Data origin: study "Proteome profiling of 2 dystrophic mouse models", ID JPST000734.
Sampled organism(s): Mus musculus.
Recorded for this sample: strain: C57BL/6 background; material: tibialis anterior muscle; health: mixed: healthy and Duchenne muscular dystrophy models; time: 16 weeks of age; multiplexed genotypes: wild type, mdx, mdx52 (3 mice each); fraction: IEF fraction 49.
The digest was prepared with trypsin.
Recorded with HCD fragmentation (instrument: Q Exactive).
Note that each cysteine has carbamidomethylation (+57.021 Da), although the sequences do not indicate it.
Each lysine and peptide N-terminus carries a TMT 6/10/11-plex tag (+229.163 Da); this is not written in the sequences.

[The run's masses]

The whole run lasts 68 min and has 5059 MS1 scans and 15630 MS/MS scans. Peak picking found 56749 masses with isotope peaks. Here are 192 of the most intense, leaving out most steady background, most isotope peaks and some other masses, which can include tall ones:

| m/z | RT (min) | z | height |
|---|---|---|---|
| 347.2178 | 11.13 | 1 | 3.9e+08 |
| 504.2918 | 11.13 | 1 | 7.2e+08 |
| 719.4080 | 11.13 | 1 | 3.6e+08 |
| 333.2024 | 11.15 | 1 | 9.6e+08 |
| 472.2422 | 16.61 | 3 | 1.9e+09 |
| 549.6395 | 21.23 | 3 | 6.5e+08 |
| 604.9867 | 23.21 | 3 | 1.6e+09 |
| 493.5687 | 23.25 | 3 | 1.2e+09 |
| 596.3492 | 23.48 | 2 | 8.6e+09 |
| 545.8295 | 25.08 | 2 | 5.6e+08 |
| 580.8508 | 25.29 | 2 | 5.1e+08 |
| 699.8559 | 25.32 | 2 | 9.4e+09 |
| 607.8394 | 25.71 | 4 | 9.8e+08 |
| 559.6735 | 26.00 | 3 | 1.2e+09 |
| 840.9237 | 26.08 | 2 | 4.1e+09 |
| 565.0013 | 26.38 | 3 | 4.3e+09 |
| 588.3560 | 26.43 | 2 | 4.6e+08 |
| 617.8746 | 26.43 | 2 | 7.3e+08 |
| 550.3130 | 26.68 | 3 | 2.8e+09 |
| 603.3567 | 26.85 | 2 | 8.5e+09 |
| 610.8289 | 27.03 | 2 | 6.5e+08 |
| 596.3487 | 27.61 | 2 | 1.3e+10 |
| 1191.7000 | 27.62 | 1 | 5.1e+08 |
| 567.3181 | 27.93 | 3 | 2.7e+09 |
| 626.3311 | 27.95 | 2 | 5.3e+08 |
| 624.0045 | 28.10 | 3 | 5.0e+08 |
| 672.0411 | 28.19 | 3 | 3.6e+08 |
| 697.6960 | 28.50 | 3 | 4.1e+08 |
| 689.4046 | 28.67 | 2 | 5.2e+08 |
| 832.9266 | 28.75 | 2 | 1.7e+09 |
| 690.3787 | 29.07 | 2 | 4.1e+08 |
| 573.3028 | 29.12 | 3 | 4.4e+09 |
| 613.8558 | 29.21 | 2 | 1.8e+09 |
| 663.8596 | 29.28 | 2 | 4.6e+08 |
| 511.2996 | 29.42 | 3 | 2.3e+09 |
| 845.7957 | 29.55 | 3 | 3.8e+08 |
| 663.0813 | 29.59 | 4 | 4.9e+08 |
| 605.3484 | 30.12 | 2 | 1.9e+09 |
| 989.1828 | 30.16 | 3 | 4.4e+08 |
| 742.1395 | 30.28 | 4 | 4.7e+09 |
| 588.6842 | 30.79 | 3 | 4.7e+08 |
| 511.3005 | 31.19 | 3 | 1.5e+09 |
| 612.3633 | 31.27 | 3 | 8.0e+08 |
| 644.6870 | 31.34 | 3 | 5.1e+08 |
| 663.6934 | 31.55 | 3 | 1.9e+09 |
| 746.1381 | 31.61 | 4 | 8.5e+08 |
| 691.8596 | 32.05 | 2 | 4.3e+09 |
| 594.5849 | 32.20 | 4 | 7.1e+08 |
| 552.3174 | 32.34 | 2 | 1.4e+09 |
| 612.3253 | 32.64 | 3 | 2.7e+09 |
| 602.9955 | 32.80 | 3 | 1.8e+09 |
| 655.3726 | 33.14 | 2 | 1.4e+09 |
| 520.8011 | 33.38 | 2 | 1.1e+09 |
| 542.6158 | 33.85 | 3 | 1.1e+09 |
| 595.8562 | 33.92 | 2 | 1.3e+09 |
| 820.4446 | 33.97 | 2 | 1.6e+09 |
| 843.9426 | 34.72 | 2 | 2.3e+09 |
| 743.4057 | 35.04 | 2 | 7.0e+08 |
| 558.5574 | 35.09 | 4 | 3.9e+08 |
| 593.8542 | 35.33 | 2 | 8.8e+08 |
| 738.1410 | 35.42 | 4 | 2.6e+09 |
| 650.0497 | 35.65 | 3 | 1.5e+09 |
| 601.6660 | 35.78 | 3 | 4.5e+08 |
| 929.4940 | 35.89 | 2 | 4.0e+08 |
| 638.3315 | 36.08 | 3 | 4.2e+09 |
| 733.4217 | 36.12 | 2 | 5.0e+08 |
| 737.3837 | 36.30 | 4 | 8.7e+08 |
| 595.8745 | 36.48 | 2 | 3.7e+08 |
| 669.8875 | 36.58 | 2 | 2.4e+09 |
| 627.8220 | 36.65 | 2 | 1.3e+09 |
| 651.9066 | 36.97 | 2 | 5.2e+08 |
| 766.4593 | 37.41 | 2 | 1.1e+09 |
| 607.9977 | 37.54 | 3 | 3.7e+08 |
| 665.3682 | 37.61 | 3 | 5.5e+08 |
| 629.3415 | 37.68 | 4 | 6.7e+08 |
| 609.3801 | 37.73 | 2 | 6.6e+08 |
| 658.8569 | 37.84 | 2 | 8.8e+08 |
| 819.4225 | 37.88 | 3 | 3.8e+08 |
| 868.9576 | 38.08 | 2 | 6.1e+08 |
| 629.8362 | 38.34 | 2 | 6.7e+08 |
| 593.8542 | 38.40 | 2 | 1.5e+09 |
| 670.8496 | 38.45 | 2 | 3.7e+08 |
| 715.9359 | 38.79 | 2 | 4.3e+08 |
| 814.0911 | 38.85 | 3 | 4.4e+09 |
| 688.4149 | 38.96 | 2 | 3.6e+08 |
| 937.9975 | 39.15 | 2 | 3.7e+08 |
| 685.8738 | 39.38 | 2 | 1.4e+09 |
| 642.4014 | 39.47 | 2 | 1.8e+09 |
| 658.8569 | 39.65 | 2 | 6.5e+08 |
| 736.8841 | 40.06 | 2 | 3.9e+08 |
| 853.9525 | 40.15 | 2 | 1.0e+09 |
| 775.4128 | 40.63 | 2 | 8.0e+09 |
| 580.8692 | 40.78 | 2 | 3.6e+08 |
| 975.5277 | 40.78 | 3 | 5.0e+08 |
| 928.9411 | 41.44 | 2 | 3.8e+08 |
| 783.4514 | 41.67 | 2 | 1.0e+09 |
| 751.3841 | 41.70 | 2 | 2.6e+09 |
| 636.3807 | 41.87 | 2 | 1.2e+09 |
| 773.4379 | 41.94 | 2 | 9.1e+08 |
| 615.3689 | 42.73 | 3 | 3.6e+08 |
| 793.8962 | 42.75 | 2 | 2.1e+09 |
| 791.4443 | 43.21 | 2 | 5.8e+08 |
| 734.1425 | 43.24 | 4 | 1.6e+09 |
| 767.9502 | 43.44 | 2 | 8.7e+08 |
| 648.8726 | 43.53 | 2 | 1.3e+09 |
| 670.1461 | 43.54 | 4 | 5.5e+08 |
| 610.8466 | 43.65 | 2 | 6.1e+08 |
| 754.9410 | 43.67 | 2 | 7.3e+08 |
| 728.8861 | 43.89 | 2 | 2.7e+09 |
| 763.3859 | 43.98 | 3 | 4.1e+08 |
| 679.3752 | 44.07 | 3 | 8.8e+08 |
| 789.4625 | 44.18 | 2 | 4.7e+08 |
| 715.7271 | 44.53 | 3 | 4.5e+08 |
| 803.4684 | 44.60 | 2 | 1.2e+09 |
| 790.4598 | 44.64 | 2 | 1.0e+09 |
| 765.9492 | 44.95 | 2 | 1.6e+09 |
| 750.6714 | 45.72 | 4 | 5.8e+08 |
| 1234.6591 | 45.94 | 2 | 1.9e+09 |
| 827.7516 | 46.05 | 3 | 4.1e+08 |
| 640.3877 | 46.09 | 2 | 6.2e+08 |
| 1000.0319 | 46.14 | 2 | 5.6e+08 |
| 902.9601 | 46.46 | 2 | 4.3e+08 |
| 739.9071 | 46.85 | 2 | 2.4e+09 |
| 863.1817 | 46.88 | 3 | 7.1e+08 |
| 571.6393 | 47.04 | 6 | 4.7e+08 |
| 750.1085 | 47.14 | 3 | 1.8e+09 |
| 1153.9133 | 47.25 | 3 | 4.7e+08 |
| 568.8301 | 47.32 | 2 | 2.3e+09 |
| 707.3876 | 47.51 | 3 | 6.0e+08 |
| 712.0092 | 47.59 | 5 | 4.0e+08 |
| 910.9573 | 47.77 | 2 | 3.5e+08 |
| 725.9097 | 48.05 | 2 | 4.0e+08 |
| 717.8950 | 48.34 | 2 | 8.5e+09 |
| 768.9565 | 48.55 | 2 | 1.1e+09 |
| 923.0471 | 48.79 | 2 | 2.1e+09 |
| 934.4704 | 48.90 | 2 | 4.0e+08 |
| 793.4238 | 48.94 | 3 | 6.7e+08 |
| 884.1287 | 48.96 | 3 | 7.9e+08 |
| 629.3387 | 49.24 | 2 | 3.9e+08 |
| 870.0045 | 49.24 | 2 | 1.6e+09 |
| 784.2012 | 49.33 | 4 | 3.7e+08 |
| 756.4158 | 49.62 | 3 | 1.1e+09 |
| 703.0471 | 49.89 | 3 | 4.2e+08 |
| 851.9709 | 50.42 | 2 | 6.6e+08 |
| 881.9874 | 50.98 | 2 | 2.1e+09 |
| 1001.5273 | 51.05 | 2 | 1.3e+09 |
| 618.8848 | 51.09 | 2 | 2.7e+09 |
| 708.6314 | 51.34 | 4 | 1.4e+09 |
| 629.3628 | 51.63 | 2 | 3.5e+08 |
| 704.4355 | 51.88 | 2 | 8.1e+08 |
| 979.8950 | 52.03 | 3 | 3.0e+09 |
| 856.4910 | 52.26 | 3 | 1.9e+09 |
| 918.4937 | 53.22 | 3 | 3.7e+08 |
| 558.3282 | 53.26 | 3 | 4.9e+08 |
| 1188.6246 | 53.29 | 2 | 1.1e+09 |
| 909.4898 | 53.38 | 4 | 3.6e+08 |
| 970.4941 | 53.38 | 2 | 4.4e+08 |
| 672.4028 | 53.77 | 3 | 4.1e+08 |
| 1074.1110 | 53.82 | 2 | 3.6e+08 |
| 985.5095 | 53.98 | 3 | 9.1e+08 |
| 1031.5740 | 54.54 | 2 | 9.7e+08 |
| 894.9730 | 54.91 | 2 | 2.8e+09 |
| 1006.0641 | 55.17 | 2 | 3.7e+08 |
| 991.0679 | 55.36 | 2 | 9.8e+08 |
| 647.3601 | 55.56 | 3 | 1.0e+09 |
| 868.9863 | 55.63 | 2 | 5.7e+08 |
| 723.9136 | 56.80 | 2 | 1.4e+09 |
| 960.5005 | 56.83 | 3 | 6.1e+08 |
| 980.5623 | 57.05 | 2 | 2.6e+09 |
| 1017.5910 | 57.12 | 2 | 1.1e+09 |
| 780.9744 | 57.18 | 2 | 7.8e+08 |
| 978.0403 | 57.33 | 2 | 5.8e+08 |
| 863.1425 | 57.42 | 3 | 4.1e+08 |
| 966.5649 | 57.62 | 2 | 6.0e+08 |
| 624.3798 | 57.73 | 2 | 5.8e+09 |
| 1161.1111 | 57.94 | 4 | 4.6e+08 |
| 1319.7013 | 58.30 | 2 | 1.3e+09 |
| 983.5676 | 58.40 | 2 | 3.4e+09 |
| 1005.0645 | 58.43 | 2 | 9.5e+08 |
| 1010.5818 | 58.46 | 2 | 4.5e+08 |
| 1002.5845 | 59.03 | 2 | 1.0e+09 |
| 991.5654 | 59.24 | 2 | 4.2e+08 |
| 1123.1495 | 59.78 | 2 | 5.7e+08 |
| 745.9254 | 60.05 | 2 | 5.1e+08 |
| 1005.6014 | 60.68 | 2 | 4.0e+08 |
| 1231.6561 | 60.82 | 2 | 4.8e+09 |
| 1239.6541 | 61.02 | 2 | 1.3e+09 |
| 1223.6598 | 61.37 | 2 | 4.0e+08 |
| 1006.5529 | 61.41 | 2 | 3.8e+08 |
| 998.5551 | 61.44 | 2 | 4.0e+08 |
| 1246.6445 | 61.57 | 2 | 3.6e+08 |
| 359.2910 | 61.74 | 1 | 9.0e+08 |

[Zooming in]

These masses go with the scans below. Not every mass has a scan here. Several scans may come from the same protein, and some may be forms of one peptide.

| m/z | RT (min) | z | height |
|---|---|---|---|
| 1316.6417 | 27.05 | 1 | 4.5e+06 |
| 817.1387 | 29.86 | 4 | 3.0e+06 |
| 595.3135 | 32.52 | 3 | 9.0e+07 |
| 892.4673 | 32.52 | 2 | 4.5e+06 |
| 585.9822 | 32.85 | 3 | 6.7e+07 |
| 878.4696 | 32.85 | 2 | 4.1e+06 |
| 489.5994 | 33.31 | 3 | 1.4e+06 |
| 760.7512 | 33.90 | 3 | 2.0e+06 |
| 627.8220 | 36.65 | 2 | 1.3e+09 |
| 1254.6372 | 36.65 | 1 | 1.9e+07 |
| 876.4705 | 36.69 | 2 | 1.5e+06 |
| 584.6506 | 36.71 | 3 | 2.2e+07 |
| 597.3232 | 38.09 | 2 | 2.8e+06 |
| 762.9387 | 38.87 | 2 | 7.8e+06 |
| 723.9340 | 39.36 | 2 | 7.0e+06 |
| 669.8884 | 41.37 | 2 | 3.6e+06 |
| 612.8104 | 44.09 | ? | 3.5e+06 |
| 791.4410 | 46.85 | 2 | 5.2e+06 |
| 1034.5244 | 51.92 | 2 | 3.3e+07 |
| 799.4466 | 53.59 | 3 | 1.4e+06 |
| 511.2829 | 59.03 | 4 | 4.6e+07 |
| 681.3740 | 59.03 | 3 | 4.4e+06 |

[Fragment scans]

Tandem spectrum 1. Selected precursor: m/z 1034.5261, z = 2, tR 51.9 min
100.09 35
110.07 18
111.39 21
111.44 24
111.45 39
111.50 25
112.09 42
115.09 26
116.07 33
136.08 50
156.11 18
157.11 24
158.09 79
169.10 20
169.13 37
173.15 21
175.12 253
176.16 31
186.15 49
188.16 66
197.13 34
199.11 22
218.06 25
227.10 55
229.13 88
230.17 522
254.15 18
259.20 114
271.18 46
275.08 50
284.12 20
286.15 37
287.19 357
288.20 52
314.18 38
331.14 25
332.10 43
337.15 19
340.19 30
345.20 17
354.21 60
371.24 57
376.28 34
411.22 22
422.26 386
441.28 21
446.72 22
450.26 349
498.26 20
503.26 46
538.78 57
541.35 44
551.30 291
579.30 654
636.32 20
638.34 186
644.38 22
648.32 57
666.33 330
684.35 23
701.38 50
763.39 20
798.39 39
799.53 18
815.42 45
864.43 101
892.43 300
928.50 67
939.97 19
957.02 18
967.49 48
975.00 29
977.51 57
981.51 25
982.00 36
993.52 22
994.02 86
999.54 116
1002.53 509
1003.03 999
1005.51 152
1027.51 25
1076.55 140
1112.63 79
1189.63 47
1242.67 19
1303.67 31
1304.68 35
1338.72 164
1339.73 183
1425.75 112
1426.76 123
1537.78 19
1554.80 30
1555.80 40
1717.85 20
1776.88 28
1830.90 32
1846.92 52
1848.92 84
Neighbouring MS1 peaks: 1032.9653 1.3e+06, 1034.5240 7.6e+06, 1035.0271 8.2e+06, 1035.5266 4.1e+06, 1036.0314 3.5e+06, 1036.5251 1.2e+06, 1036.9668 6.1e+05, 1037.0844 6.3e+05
Fragment assignments:
mz,ion
175.12,y1 +R
288.20,y2 +L
287.19,b1 +G
450.26,b2 +Y
579.30,b3 +E
666.33,b4 +S
763.39,b5 +P
892.43,b6 +E
1005.51,b7 +I
1076.55,b8 +A
1189.63,b9 +L
1303.67,b10 +N
157.11,y1-18
158.09,y1-17
271.18,y2-17
371.24,y3-64
541.35,y5-64
701.38,y6-64
815.42,y7-64
928.50,y8-64
999.54,y9-64
1112.63,y10-64
1338.72,y12-64
1425.75,y13-64
1554.80,y14-64
648.32,b4-18
259.20,a1
422.26,a2
551.30,a3
638.34,a4
864.43,a6
977.51,a7
1002.53,p-64(2+)
199.11,internal PE-28
218.06,internal CG
227.10,internal PE
275.08,internal NC
331.14,internal CGI
332.10,internal NCG
340.19,internal PEI
411.22,internal PEIA
112.09,immonium R-17
136.08,immonium Y
230.17,whole tag
1003.03,p-64(2+) 13C
1304.68,b10 13C
1339.73,y12-64 13C
1426.76,y13-64 13C
1555.80,y14-64 13C
Hits:
* GYESPEIALNCGIM(ox)LR	firm
Protein: Calcium-binding protein 39 (Cab39, Q06138)

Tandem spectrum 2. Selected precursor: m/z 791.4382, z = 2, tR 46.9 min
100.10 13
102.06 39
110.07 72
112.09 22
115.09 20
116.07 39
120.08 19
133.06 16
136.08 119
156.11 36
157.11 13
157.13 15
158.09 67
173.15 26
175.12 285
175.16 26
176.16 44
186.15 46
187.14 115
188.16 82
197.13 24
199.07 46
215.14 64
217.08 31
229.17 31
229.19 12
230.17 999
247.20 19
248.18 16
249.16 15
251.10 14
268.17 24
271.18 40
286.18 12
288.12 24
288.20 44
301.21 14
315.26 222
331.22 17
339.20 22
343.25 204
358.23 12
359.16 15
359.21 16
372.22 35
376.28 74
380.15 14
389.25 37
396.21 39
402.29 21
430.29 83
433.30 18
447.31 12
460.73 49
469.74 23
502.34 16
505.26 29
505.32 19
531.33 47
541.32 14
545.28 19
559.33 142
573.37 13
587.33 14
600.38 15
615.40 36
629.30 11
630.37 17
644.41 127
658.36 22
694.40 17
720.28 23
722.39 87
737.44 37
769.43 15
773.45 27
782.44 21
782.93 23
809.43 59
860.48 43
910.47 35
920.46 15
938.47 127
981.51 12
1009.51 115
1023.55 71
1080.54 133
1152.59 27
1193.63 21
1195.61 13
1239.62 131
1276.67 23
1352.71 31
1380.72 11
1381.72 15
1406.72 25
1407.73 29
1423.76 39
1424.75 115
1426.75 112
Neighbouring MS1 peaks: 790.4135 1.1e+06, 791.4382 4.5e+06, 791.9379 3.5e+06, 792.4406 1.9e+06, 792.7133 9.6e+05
Fragment assignments:
mz,ion
175.12,y1 +R
288.20,y2 +I
389.25,y3 +T
502.34,y4 +I
573.37,y5 +A
644.41,y6 +A
773.45,y7 +E
860.48,y8 +S
1023.55,y9 +Y
1152.59,y10 +E
1239.62,y11 +S
343.25,b1 +I
430.29,b2 +S
559.33,b3 +E
722.39,b4 +Y
809.43,b5 +S
938.47,b6 +E
1009.51,b7 +A
1080.54,b8 +A
1193.63,b9 +I
157.11,y1-18
158.09,y1-17
271.18,y2-17
372.22,y3-17
541.32,b3-18
920.46,b6-18
1276.67,b10-18
315.26,a1
402.29,a2
531.33,a3
694.40,a4
910.47,a6
981.51,a7
782.44,p-18(2+)
782.93,p-17(2+)
187.14,internal IT-28
197.13,internal IT-18
199.07,internal SE-18
215.14,internal IT
217.08,internal SE
251.10,internal YS
268.17,internal AIT-18
286.18,internal AIT
288.12,internal SEA
359.16,internal SEAA
380.15,internal SEY
102.06,immonium E
112.09,immonium R-17
136.08,immonium Y
230.17,whole tag
Hits:
* ISEYSEAAITIR	firm
Protein: Probable ATP-dependent RNA helicase DDX46 (Ddx46, Q569Z5)

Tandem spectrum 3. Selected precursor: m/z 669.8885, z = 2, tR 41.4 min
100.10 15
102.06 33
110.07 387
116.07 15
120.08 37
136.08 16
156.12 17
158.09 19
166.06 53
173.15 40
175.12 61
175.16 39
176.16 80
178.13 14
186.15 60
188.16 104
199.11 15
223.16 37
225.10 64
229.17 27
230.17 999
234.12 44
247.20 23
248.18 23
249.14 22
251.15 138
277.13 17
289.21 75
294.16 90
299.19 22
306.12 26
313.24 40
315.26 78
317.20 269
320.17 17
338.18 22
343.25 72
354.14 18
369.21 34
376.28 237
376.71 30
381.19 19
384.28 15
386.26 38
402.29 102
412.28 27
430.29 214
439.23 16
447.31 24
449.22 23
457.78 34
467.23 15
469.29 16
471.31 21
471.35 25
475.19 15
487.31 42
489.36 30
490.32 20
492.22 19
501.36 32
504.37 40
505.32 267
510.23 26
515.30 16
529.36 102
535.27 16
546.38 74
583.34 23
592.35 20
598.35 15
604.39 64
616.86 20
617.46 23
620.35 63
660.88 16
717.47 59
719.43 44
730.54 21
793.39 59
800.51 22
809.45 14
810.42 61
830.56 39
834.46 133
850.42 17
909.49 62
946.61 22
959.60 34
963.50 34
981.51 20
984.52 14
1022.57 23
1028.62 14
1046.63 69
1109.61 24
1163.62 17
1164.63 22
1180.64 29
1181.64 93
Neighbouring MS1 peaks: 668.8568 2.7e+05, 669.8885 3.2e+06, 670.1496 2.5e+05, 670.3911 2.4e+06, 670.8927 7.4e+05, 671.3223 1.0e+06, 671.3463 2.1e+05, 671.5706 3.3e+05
Fragment assignments:
mz,ion
376.28,y1 +K
505.32,y2 +E
604.39,y3 +V
909.49,y6 +GTM(ox)
1022.57,y7 +I
317.20,b1 +S
430.29,b2 +I
487.31,b3 +G
834.46,b6 +TM(ox)V
963.50,b7 +E
412.28,b2-18
289.21,a1
402.29,a2
660.88,p-18(2+)
102.06,immonium E
230.17,whole tag
Hits:
* SIGTM(ox)VEK	firm
Protein: Mitochondrial intermediate peptidase (Mipep, A6H611)

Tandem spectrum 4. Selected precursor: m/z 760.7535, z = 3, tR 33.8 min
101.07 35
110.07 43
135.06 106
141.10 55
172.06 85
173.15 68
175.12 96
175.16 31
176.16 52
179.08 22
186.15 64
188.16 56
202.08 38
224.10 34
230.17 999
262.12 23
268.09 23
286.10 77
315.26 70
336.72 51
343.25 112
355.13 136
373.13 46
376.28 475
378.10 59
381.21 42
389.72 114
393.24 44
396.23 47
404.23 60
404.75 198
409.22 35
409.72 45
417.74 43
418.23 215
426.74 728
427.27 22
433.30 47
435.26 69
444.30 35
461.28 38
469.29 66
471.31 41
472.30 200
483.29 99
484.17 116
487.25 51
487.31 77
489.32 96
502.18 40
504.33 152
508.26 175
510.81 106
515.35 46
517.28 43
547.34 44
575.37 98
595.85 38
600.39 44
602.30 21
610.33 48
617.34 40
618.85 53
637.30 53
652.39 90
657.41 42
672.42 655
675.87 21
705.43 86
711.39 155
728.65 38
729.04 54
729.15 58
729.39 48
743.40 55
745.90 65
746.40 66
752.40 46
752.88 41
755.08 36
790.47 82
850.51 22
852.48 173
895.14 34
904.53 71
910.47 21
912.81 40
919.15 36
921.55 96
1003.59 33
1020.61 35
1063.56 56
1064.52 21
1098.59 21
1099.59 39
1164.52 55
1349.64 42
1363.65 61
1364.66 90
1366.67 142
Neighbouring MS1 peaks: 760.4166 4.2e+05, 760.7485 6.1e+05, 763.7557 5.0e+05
Fragment assignments:
mz,ion
376.28,y1 +K
433.30,y2 +G
547.34,y3 +N
790.47,y6 +GSV
393.24,b1 +Y
508.26,b2 +D
637.30,b3 +E
745.90,b9(2+)
755.08,p-17(3+)
230.17,whole tag
746.40,b9(2+) 13C
Hits:
* YDEPLGKNDGSVNGK	speculative
* LQEEEDREVEKLM(ox)R isolated at M+2	speculative
Different peptides fit this precursor.

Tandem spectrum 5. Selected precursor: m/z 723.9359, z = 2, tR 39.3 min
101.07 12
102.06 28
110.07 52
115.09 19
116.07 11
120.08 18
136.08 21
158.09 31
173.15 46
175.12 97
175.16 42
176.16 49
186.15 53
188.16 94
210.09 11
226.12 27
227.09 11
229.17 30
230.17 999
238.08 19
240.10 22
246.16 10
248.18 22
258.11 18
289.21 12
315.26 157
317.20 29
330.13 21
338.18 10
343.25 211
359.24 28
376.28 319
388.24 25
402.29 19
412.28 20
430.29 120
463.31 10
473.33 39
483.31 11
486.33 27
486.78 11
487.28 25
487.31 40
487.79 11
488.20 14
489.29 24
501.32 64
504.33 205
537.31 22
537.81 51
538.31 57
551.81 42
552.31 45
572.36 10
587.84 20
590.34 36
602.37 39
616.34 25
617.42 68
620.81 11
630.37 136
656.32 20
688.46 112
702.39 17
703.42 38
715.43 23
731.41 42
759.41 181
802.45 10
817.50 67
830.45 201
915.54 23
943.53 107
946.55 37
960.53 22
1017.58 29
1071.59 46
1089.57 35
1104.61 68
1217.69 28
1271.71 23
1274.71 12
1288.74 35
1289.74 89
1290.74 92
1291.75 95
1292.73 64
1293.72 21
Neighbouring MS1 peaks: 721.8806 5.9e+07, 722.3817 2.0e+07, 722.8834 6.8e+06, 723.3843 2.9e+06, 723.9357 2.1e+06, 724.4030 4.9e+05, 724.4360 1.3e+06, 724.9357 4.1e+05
Fragment assignments:
mz,ion
376.28,y1 +K
504.33,y2 +Q
617.42,y3 +I
688.46,y4 +A
817.50,y5 +E
946.55,y6 +E
1017.58,y7 +A
1104.61,y8 +S
343.25,b1 +L
430.29,b2 +S
501.32,b3 +A
630.37,b4 +E
759.41,b5 +E
830.45,b6 +A
943.53,b7 +I
1071.59,b8 +Q
486.33,y2-18
487.31,y2-17
412.28,b2-18
483.31,b3-18
315.26,a1
402.29,a2
473.33,a3
602.37,a4
731.41,a5
802.45,a6
915.54,a7
330.13,internal AEE
101.07,immonium Q
102.06,immonium E
230.17,whole tag
Hits:
* LSAEEAIQK	firm
Protein: Neurobeachin like 1 (Nbeal1, E9PYP2)

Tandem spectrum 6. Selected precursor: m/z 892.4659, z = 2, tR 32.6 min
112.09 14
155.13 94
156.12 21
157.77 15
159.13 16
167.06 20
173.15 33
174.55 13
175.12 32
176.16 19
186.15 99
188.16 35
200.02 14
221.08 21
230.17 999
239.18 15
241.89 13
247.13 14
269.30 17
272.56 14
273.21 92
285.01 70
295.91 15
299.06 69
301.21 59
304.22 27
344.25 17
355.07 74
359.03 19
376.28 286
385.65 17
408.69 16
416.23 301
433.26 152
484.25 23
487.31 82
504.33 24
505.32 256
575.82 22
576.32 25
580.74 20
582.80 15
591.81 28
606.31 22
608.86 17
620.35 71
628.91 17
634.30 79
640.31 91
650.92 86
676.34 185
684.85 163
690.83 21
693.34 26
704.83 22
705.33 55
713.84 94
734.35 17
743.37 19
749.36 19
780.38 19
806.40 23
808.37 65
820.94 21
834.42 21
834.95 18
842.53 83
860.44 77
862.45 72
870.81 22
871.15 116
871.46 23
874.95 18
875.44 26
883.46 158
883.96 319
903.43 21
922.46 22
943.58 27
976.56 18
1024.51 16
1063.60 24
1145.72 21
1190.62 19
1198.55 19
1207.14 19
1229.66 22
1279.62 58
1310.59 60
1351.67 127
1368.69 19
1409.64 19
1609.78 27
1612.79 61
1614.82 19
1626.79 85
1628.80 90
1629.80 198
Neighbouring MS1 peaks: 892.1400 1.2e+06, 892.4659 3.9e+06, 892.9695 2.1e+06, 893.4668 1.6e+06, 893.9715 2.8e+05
Fragment assignments:
mz,ion
376.28,y1 +K
505.32,y2 +E
620.35,y3 +D
976.56,y6 +LSR
1063.60,y7 +S
575.82,y8(2+) +S
1368.69,y9 +W(diox)
684.85,y9(2+)
301.21,b1 +A
416.23,b2 +D
634.30,b3 +W(diox)
808.37,b5 +SS
582.80,b8(2+) +LSR
1279.62,b9 +D
640.31,b9(2+)
704.83,b10(2+) +E
487.31,y2-18
1351.67,y9-17
676.34,y9-17(2+)
273.21,a1
606.31,a3
780.38,a5
883.46,p-18(2+)
883.96,p-17(2+)
112.09,immonium R-17
230.17,whole tag
576.32,y8(2+) 13C
Hits:
* ADW(diox)SSLSRDEK	good
Protein: Cytochrome c oxidase subunit 4 isoform 1, mitochondrial (Cox4i1, P19783)

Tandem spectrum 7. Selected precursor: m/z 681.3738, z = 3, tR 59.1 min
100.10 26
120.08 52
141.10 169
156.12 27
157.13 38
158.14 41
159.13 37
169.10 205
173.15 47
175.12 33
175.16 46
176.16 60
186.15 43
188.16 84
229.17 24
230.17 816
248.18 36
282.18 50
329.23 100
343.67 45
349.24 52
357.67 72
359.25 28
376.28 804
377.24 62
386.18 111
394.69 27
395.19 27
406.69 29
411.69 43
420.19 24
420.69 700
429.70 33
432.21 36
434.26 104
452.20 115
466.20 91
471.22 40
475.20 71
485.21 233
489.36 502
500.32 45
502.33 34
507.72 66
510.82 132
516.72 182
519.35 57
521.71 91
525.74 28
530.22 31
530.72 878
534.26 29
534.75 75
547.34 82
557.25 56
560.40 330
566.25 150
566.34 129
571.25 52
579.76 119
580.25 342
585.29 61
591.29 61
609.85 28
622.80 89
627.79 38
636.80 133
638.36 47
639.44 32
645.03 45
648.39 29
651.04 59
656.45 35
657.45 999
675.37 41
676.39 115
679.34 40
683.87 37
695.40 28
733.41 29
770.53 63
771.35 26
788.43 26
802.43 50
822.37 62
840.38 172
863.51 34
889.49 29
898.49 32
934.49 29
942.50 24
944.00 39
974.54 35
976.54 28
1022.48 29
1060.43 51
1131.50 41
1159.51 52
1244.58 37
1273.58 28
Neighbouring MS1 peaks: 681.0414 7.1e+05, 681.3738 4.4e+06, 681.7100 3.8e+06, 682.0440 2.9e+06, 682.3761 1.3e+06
Fragment assignments: -
Hits: no confident match

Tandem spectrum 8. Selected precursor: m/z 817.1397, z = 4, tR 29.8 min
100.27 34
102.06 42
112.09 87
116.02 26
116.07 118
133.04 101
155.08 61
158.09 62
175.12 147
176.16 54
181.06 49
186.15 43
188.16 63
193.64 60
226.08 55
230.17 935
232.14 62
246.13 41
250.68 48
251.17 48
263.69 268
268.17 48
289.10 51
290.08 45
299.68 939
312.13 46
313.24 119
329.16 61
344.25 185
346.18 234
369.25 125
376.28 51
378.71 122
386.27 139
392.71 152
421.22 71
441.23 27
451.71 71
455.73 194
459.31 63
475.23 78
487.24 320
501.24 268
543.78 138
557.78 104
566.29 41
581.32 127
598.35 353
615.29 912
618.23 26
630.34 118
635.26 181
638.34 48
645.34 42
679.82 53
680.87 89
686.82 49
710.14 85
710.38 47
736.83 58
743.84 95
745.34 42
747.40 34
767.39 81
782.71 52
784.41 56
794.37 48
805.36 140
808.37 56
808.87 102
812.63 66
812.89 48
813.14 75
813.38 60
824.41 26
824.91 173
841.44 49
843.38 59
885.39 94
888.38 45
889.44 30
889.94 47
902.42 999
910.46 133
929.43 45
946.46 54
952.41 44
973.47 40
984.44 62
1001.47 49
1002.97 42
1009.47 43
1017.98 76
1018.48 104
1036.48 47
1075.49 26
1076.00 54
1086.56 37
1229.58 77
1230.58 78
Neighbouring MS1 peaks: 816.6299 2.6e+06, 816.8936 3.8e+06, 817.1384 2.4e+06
Fragment assignments:
mz,ion
175.12,y1 +R
232.14,y2 +G
346.18,y3 +N
475.23,y4 +E
635.26,y5 +C
805.36,y7 +GI
902.42,y8 +P
451.71,y8(2+)
630.34,y9(2+) +K
680.87,y10(2+) +T
808.37,y18(3+)
386.27,b1 +R
193.64,b1(2+)
598.35,b3 +PD
299.68,b3(2+)
784.41,b5 +GE
392.71,b5(2+)
841.44,b6 +G
421.22,b6(2+)
1001.47,b7 +C
501.24,b7(2+)
952.41,b14(2+)
158.09,y1-17
329.16,y3-17
618.23,y5-17
885.39,y8-17
581.32,b3-17
638.34,b4-17
767.39,b5-17
824.41,b6-17
984.44,b7-17
973.47,a7
155.08,internal PG
268.17,internal PGI
290.08,internal EC
459.31,internal TK
102.06,immonium E
112.09,immonium R-17
133.04,immonium C(cam)
230.17,whole tag
Hits:
* RPDGEGCVDENECRTKPGICENGR isolated at M+2	good
* RPDGEGCVDEN(deam)ECRTKPGICENGR isolated at M+1	speculative
The 1 Da shift has two readings: isotope or deamidation.
Protein: Fibrillin-2 (Fbn2, Q61555)

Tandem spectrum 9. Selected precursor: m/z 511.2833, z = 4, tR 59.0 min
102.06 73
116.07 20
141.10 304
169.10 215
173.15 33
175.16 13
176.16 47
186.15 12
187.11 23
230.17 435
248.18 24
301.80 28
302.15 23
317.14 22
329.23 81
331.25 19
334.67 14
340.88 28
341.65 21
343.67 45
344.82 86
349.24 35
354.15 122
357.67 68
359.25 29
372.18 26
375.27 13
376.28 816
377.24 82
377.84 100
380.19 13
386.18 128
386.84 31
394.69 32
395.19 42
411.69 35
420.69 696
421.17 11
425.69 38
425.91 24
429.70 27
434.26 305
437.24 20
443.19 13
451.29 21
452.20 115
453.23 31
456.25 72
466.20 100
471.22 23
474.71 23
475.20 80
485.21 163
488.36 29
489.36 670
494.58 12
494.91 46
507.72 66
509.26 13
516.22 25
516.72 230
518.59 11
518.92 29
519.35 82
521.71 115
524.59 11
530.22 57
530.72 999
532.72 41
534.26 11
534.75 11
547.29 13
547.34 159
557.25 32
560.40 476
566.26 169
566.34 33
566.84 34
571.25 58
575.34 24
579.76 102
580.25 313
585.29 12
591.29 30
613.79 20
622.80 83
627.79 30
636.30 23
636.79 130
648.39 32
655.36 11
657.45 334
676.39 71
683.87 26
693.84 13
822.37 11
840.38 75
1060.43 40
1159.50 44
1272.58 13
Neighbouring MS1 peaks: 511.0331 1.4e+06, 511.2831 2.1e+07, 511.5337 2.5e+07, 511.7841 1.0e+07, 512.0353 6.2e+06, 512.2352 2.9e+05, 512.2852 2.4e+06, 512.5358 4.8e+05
Fragment assignments: -
Hits: none found

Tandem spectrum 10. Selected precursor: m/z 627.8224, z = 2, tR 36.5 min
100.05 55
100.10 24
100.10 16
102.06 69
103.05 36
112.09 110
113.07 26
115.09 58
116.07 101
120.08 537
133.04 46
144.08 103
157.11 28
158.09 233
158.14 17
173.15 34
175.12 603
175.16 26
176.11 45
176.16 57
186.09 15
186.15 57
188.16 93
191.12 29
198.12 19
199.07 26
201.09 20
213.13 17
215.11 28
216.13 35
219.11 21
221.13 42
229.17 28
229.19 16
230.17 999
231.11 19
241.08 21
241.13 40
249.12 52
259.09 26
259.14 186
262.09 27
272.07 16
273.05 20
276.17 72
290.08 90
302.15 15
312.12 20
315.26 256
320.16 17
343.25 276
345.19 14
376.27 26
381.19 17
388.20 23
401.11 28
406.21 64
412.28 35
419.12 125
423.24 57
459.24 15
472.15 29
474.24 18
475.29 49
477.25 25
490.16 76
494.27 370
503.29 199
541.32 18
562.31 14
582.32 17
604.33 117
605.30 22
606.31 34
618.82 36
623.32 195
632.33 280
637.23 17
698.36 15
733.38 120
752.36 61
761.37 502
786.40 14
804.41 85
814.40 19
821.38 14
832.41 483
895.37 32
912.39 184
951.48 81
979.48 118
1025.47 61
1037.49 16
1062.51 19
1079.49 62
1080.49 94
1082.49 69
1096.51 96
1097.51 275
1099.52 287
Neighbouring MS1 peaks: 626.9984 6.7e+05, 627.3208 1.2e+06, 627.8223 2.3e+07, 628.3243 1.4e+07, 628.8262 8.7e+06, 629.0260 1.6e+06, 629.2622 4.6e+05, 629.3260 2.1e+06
Fragment assignments:
mz,ion
175.12,y1 +R
276.17,y2 +T
423.24,y3 +F
494.27,y4 +A
623.32,y5 +E
752.36,y6 +E
912.39,y7 +C
343.25,b1 +I
503.29,b2 +C
632.33,b3 +E
761.37,b4 +E
832.41,b5 +A
979.48,b6 +F
157.11,y1-18
158.09,y1-17
259.14,y2-17
406.21,y3-17
477.25,y4-17
605.30,y5-18
895.37,y7-17
814.40,b5-18
1062.51,b7-18
315.26,a1
475.29,a2
604.33,a3
733.38,a4
804.41,a5
951.48,a6
618.82,p-18(2+)
191.12,internal AF-28
201.09,internal EA
219.11,internal AF
221.13,internal FT-28
231.11,internal FT-18
241.08,internal EE-18
249.12,internal FT
259.09,internal EE
262.09,internal CE-28
272.07,internal CE-18
290.08,internal CE
302.15,internal AFT-18
320.16,internal AFT
401.11,internal CEE-18
419.12,internal CEE
490.16,internal CEEA
102.06,immonium E
112.09,immonium R-17
120.08,immonium F
133.04,immonium C(cam)
230.17,whole tag
Hits:
* ICEEAFTR	firm
Protein: 2-oxoglutarate dehydrogenase complex component E1 (Ogdh, Q60597)

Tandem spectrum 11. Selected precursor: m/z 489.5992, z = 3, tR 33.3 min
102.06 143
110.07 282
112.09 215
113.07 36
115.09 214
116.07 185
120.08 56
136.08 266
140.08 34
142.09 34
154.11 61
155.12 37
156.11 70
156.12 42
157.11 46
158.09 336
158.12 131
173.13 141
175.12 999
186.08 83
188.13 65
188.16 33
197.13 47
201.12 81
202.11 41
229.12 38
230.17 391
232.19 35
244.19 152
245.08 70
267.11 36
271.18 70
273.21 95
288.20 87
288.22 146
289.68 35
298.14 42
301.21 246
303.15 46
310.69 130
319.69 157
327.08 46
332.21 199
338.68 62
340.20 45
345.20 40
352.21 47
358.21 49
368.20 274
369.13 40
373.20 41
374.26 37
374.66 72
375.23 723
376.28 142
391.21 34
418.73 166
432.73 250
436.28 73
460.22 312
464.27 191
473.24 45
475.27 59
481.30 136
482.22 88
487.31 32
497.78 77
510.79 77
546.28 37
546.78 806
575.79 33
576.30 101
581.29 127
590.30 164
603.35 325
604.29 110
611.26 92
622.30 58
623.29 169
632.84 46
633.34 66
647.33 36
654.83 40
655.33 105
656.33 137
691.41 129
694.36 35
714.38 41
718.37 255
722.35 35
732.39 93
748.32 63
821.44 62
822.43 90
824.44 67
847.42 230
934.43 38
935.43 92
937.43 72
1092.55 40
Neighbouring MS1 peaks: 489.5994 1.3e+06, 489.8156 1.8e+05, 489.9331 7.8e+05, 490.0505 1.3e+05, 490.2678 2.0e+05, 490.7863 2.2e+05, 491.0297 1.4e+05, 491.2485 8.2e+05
Fragment assignments:
mz,ion
175.12,y1 +R
288.20,y2 +L
375.23,y3 +S
603.35,y5 +LD
732.39,y6 +E
847.42,y7 +D
301.21,b1 +A
464.27,b2 +Y
310.69,b3(2+) +R
368.20,b4(2+) +D
432.73,b5(2+) +E
1092.55,b7 +LD
546.78,b7(2+)
590.30,b8(2+) +S
157.11,y1-18
158.09,y1-17
271.18,y2-17
358.21,y3-17
473.24,y4-17
714.38,y6-18
718.37,b4-17
581.29,b8-18(2+)
273.21,a1
436.28,a2
173.13,internal SL-28
201.12,internal SL
229.12,internal LD
245.08,internal DE
102.06,immonium E
112.09,immonium R-17
136.08,immonium Y
230.17,whole tag
Hits:
* AYRDELDSLR	firm
Protein: Protein Daple (Ccdc88c, Q6VGS5)

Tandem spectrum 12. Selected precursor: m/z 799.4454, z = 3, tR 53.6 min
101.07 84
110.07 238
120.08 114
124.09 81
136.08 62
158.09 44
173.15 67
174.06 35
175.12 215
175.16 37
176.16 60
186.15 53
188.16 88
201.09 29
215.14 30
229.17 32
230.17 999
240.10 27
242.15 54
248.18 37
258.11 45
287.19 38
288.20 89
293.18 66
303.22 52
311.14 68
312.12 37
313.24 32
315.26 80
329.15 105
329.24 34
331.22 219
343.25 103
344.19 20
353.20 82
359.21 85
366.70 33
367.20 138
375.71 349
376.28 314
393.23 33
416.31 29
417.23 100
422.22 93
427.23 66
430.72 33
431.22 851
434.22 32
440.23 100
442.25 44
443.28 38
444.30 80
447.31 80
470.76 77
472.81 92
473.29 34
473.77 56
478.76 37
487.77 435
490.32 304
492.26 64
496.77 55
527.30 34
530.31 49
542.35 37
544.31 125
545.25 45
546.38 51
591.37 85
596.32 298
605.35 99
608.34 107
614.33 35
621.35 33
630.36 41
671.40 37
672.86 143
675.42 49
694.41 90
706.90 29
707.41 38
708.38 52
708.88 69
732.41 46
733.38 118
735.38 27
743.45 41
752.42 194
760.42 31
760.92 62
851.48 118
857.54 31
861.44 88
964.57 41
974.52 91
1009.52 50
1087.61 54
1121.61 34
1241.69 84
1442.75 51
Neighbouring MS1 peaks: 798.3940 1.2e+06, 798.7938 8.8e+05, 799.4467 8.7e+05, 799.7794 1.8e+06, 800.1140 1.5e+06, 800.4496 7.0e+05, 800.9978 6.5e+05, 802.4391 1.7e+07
Fragment assignments:
mz,ion
376.28,y1 +K
447.31,y2 +A
546.38,y3 +V
675.42,y4 +E
472.81,y6(2+) +RI
694.41,y10(2+)
331.22,b1 +T
444.30,b2 +I
591.37,b3 +F
1009.52,b6 +W(ox)TD
303.22,a1
416.31,a2
101.07,immonium Q
120.08,immonium F
230.17,whole tag
Hits:
* TIFW(ox)TDSQLDRIEVAK	tentative
Protein: Nidogen-1 (Nid1, P10493), if the peptide is right

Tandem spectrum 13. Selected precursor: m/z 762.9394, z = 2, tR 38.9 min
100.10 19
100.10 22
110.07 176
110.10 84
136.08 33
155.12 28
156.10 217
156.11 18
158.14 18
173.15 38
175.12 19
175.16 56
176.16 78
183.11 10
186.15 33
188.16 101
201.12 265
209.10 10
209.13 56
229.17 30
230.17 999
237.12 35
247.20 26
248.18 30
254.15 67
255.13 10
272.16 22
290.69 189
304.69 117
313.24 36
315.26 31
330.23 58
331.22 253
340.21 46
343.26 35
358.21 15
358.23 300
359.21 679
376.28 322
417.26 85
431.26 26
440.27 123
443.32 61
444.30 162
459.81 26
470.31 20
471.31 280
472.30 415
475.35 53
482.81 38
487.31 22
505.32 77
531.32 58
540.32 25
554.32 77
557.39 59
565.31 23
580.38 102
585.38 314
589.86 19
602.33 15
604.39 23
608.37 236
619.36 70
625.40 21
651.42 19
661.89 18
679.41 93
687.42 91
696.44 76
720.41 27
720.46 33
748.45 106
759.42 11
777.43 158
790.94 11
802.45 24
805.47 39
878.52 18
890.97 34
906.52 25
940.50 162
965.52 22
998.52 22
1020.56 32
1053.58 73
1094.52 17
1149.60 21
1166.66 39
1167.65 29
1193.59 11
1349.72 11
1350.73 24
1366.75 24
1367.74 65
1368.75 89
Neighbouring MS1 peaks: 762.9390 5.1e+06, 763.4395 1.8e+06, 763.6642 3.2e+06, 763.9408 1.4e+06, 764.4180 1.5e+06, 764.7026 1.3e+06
Fragment assignments:
mz,ion
376.28,y1 +K
505.32,y2 +E
619.36,y3 +N
720.41,y4 +T
777.43,y5 +G
940.50,y6 +Y
1053.58,y7 +L
1166.66,y8 +I
359.21,b1 +E
472.30,b2 +I
585.38,b3 +L
748.45,b4 +Y
805.47,b5 +G
906.52,b6 +T
1020.56,b7 +N
1149.60,b8 +E
487.31,y2-18
602.33,y3-17
759.42,y5-18
331.22,a1
444.30,a2
557.39,a3
878.52,a6
136.08,immonium Y
230.17,whole tag
Hits:
* EILYGTNEK	firm
Protein: Calcium-binding protein 39 (Cab39, Q06138)

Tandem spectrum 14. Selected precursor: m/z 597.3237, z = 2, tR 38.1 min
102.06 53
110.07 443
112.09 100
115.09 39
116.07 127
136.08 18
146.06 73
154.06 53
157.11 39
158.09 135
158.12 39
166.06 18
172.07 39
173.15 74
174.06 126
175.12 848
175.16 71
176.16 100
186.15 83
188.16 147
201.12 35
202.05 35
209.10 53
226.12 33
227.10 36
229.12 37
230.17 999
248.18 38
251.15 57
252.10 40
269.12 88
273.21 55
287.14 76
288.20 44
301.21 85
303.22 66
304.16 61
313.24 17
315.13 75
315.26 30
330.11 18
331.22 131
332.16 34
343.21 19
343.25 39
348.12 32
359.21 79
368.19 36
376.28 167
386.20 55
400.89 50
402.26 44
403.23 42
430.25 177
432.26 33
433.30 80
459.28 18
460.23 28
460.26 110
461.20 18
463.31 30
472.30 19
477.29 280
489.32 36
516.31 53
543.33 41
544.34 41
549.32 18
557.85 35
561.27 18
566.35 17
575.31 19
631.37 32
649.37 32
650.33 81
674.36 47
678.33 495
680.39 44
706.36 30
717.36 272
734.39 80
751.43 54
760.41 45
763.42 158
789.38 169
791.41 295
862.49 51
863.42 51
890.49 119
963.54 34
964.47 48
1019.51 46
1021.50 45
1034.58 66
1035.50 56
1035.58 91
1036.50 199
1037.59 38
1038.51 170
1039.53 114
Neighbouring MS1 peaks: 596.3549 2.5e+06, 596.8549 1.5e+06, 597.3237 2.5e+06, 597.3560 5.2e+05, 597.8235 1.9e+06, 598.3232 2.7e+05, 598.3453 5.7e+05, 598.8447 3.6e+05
Fragment assignments:
mz,ion
175.12,y1 +R
304.16,y2 +E
403.23,y3 +V
516.31,y4 +L
734.39,y5 +W(diox)
863.42,y6 +E
331.22,b1 +T
460.26,b2 +E
678.33,b3 +W(diox)
791.41,b4 +L
890.49,b5 +V
157.11,y1-18
158.09,y1-17
287.14,y2-17
386.20,y3-17
717.36,y5-17
303.22,a1
432.26,a2
650.33,a3
763.42,a4
862.49,a5
461.20,internal EW(diox)L
102.06,immonium E
112.09,immonium R-17
230.17,whole tag
Hits:
* TEW(diox)LVER	good
Protein: Mitochondrial intermediate peptidase (Mipep, A6H611)

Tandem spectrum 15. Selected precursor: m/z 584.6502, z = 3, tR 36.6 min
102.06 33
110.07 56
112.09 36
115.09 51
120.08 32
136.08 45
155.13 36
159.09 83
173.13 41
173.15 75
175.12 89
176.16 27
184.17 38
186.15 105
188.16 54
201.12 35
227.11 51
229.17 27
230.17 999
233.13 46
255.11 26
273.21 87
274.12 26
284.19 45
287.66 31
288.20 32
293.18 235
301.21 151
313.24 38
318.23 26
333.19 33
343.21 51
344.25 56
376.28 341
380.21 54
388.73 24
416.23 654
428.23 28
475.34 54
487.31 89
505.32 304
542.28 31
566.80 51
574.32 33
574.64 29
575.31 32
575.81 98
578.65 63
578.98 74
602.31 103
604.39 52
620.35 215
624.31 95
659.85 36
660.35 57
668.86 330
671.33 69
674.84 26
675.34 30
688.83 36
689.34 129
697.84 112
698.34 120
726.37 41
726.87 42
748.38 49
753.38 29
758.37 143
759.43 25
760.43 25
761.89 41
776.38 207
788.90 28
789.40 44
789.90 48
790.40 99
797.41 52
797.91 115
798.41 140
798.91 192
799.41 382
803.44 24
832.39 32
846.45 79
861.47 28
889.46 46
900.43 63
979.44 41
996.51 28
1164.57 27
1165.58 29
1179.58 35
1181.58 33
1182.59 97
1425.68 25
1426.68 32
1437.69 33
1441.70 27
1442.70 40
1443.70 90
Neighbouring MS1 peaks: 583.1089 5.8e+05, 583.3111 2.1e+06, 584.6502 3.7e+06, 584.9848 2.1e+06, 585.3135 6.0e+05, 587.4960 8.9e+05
Against scan 6, the neutral mass is about 31.99 Da lighter. The peaks in common include scan 6's b1, b2, y1, y2 and y3. Shifted by that mass, divided by the ion's charge: that scan's b3 to 602.31, b5 to 776.38, b8(2+) to 566.80, b9(2+) to 624.31, b10(2+) to 688.83.
Fragment assignments:
mz,ion
376.28,y1 +K
505.32,y2 +E
620.35,y3 +D
388.73,y4(2+) +R
668.86,y9(2+)
726.37,y10(2+) +D
301.21,b1 +A
416.23,b2 +D
602.31,b3 +W
689.34,b4 +S
776.38,b5 +S
889.46,b6 +L
566.80,b8(2+) +SR
624.31,b9(2+) +D
688.83,b10(2+) +E
487.31,y2-18
380.21,y4-17(2+)
846.45,y5-17
659.85,y9-18(2+)
671.33,b4-18
758.37,b5-18
273.21,a1
574.32,a3
748.38,a5
861.47,a6
578.65,p-18(3+)
173.13,internal SL-28
201.12,internal SL
274.12,internal WS
102.06,immonium E
112.09,immonium R-17
159.09,immonium W
230.17,whole tag
578.98,p-18(3+) 13C
660.35,y9-18(2+) 13C
726.87,y10(2+) 13C
Hits:
* ADWSSLSRDEK	firm
Protein: Cytochrome c oxidase subunit 4 isoform 1, mitochondrial (Cox4i1, P19783)

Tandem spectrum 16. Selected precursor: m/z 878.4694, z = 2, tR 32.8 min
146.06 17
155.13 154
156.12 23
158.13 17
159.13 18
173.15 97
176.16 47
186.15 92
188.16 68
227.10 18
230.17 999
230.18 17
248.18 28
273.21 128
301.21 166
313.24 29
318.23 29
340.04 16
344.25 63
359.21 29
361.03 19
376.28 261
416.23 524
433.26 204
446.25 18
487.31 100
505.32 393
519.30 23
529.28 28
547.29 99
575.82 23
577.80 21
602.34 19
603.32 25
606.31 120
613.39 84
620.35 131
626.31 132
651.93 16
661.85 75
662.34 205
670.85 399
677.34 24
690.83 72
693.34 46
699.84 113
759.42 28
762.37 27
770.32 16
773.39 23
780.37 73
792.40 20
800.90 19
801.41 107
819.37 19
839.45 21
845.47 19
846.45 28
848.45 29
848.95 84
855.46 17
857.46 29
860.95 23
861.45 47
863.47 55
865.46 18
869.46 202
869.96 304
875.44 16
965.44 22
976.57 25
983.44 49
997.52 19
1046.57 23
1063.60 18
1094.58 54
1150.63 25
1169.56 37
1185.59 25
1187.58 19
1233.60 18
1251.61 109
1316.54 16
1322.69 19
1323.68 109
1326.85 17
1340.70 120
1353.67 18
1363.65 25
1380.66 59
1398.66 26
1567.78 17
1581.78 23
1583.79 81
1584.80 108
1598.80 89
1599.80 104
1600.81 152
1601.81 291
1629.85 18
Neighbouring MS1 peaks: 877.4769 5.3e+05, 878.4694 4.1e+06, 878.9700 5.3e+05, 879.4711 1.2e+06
Against scan 15, this peptide measures about 4.00 Da heavier. The peaks in common include that scan's b1, b2, y1, y2 and y3. Shifted by that mass, divided by the ion's charge: scan 15's b3 to 606.31, b4 to 693.34, b5 to 780.37, b9(2+) to 626.31, b10(2+) to 690.83.
Fragment assignments:
mz,ion
376.28,y1 +K
505.32,y2 +E
620.35,y3 +D
863.47,y5 +SR
976.57,y6 +L
1063.60,y7 +S
1150.63,y8 +S
575.82,y8(2+)
1340.70,y9 +W(kyn)
670.85,y9(2+)
301.21,b1 +A
416.23,b2 +D
606.31,b3 +W(kyn)
693.34,b4 +S
780.37,b5 +S
1251.61,b9
626.31,b9(2+)
1380.66,b10 +E
690.83,b10(2+)
487.31,y2-18
602.34,y3-18
603.32,y3-17
759.42,y4-17
845.47,y5-18
846.45,y5-17
1046.57,y7-17
1322.69,y9-18
1323.68,y9-17
661.85,y9-18(2+)
662.34,y9-17(2+)
762.37,b5-18
875.44,b6-18
1233.60,b9-18
1363.65,b10-17
273.21,a1
869.46,p-18(2+)
869.96,p-17(2+)
230.17,whole tag
Hits:
* ADW(kyn)SSLSRDEK	good
Protein: Cytochrome c oxidase subunit 4 isoform 1, mitochondrial (Cox4i1, P19783)

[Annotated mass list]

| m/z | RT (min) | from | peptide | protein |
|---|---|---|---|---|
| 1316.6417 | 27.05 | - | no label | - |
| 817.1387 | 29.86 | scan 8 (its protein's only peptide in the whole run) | RPDGEGCVDENECRTKPGICENGR isolated at M+2 | Fbn2 (rests on one peptide) |
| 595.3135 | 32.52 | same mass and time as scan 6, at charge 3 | ADW(diox)SSLSRDEK | Cox4i1 |
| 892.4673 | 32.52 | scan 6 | ADW(diox)SSLSRDEK | Cox4i1 |
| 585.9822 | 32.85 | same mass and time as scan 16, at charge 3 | ADW(kyn)SSLSRDEK | Cox4i1 |
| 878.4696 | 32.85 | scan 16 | ADW(kyn)SSLSRDEK | Cox4i1 |
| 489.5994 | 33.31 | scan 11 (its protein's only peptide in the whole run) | AYRDELDSLR | Ccdc88c (rests on one peptide) |
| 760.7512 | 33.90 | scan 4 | YDEPLGKNDGSVNGK (only a guess) | - |
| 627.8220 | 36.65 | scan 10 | ICEEAFTR | Ogdh |
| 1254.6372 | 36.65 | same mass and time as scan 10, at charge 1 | ICEEAFTR | Ogdh |
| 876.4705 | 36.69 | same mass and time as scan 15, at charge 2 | ADWSSLSRDEK | Cox4i1 |
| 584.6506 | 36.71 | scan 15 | ADWSSLSRDEK | Cox4i1 |
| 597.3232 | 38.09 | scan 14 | TEW(diox)LVER | Mipep |
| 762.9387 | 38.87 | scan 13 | EILYGTNEK | Cab39 |
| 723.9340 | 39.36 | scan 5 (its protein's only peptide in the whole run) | LSAEEAIQK | Nbeal1 (rests on one peptide) |
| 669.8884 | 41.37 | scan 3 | SIGTM(ox)VEK | Mipep |
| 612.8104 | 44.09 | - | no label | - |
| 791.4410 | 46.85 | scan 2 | ISEYSEAAITIR | Ddx46 |
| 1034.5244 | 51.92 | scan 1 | GYESPEIALNCGIM(ox)LR | Cab39 |
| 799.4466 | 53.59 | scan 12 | TIFW(ox)TDSQLDRIEVAK (only a guess) | Nid1, if the peptide is right |
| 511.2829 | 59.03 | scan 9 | no label | - |
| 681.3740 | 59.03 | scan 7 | no label | - |

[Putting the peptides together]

- Scans 1 and 13: 2 peptides of Calcium-binding protein 39 (Cab39, Q06138). These scans cover residues 52-60 and 133-148 of its 341 residues.
- Scans 3 and 14: 2 peptides of Mitochondrial intermediate peptidase (Mipep, A6H611). These scans cover residues 86-92 and 142-149 of its 711 residues.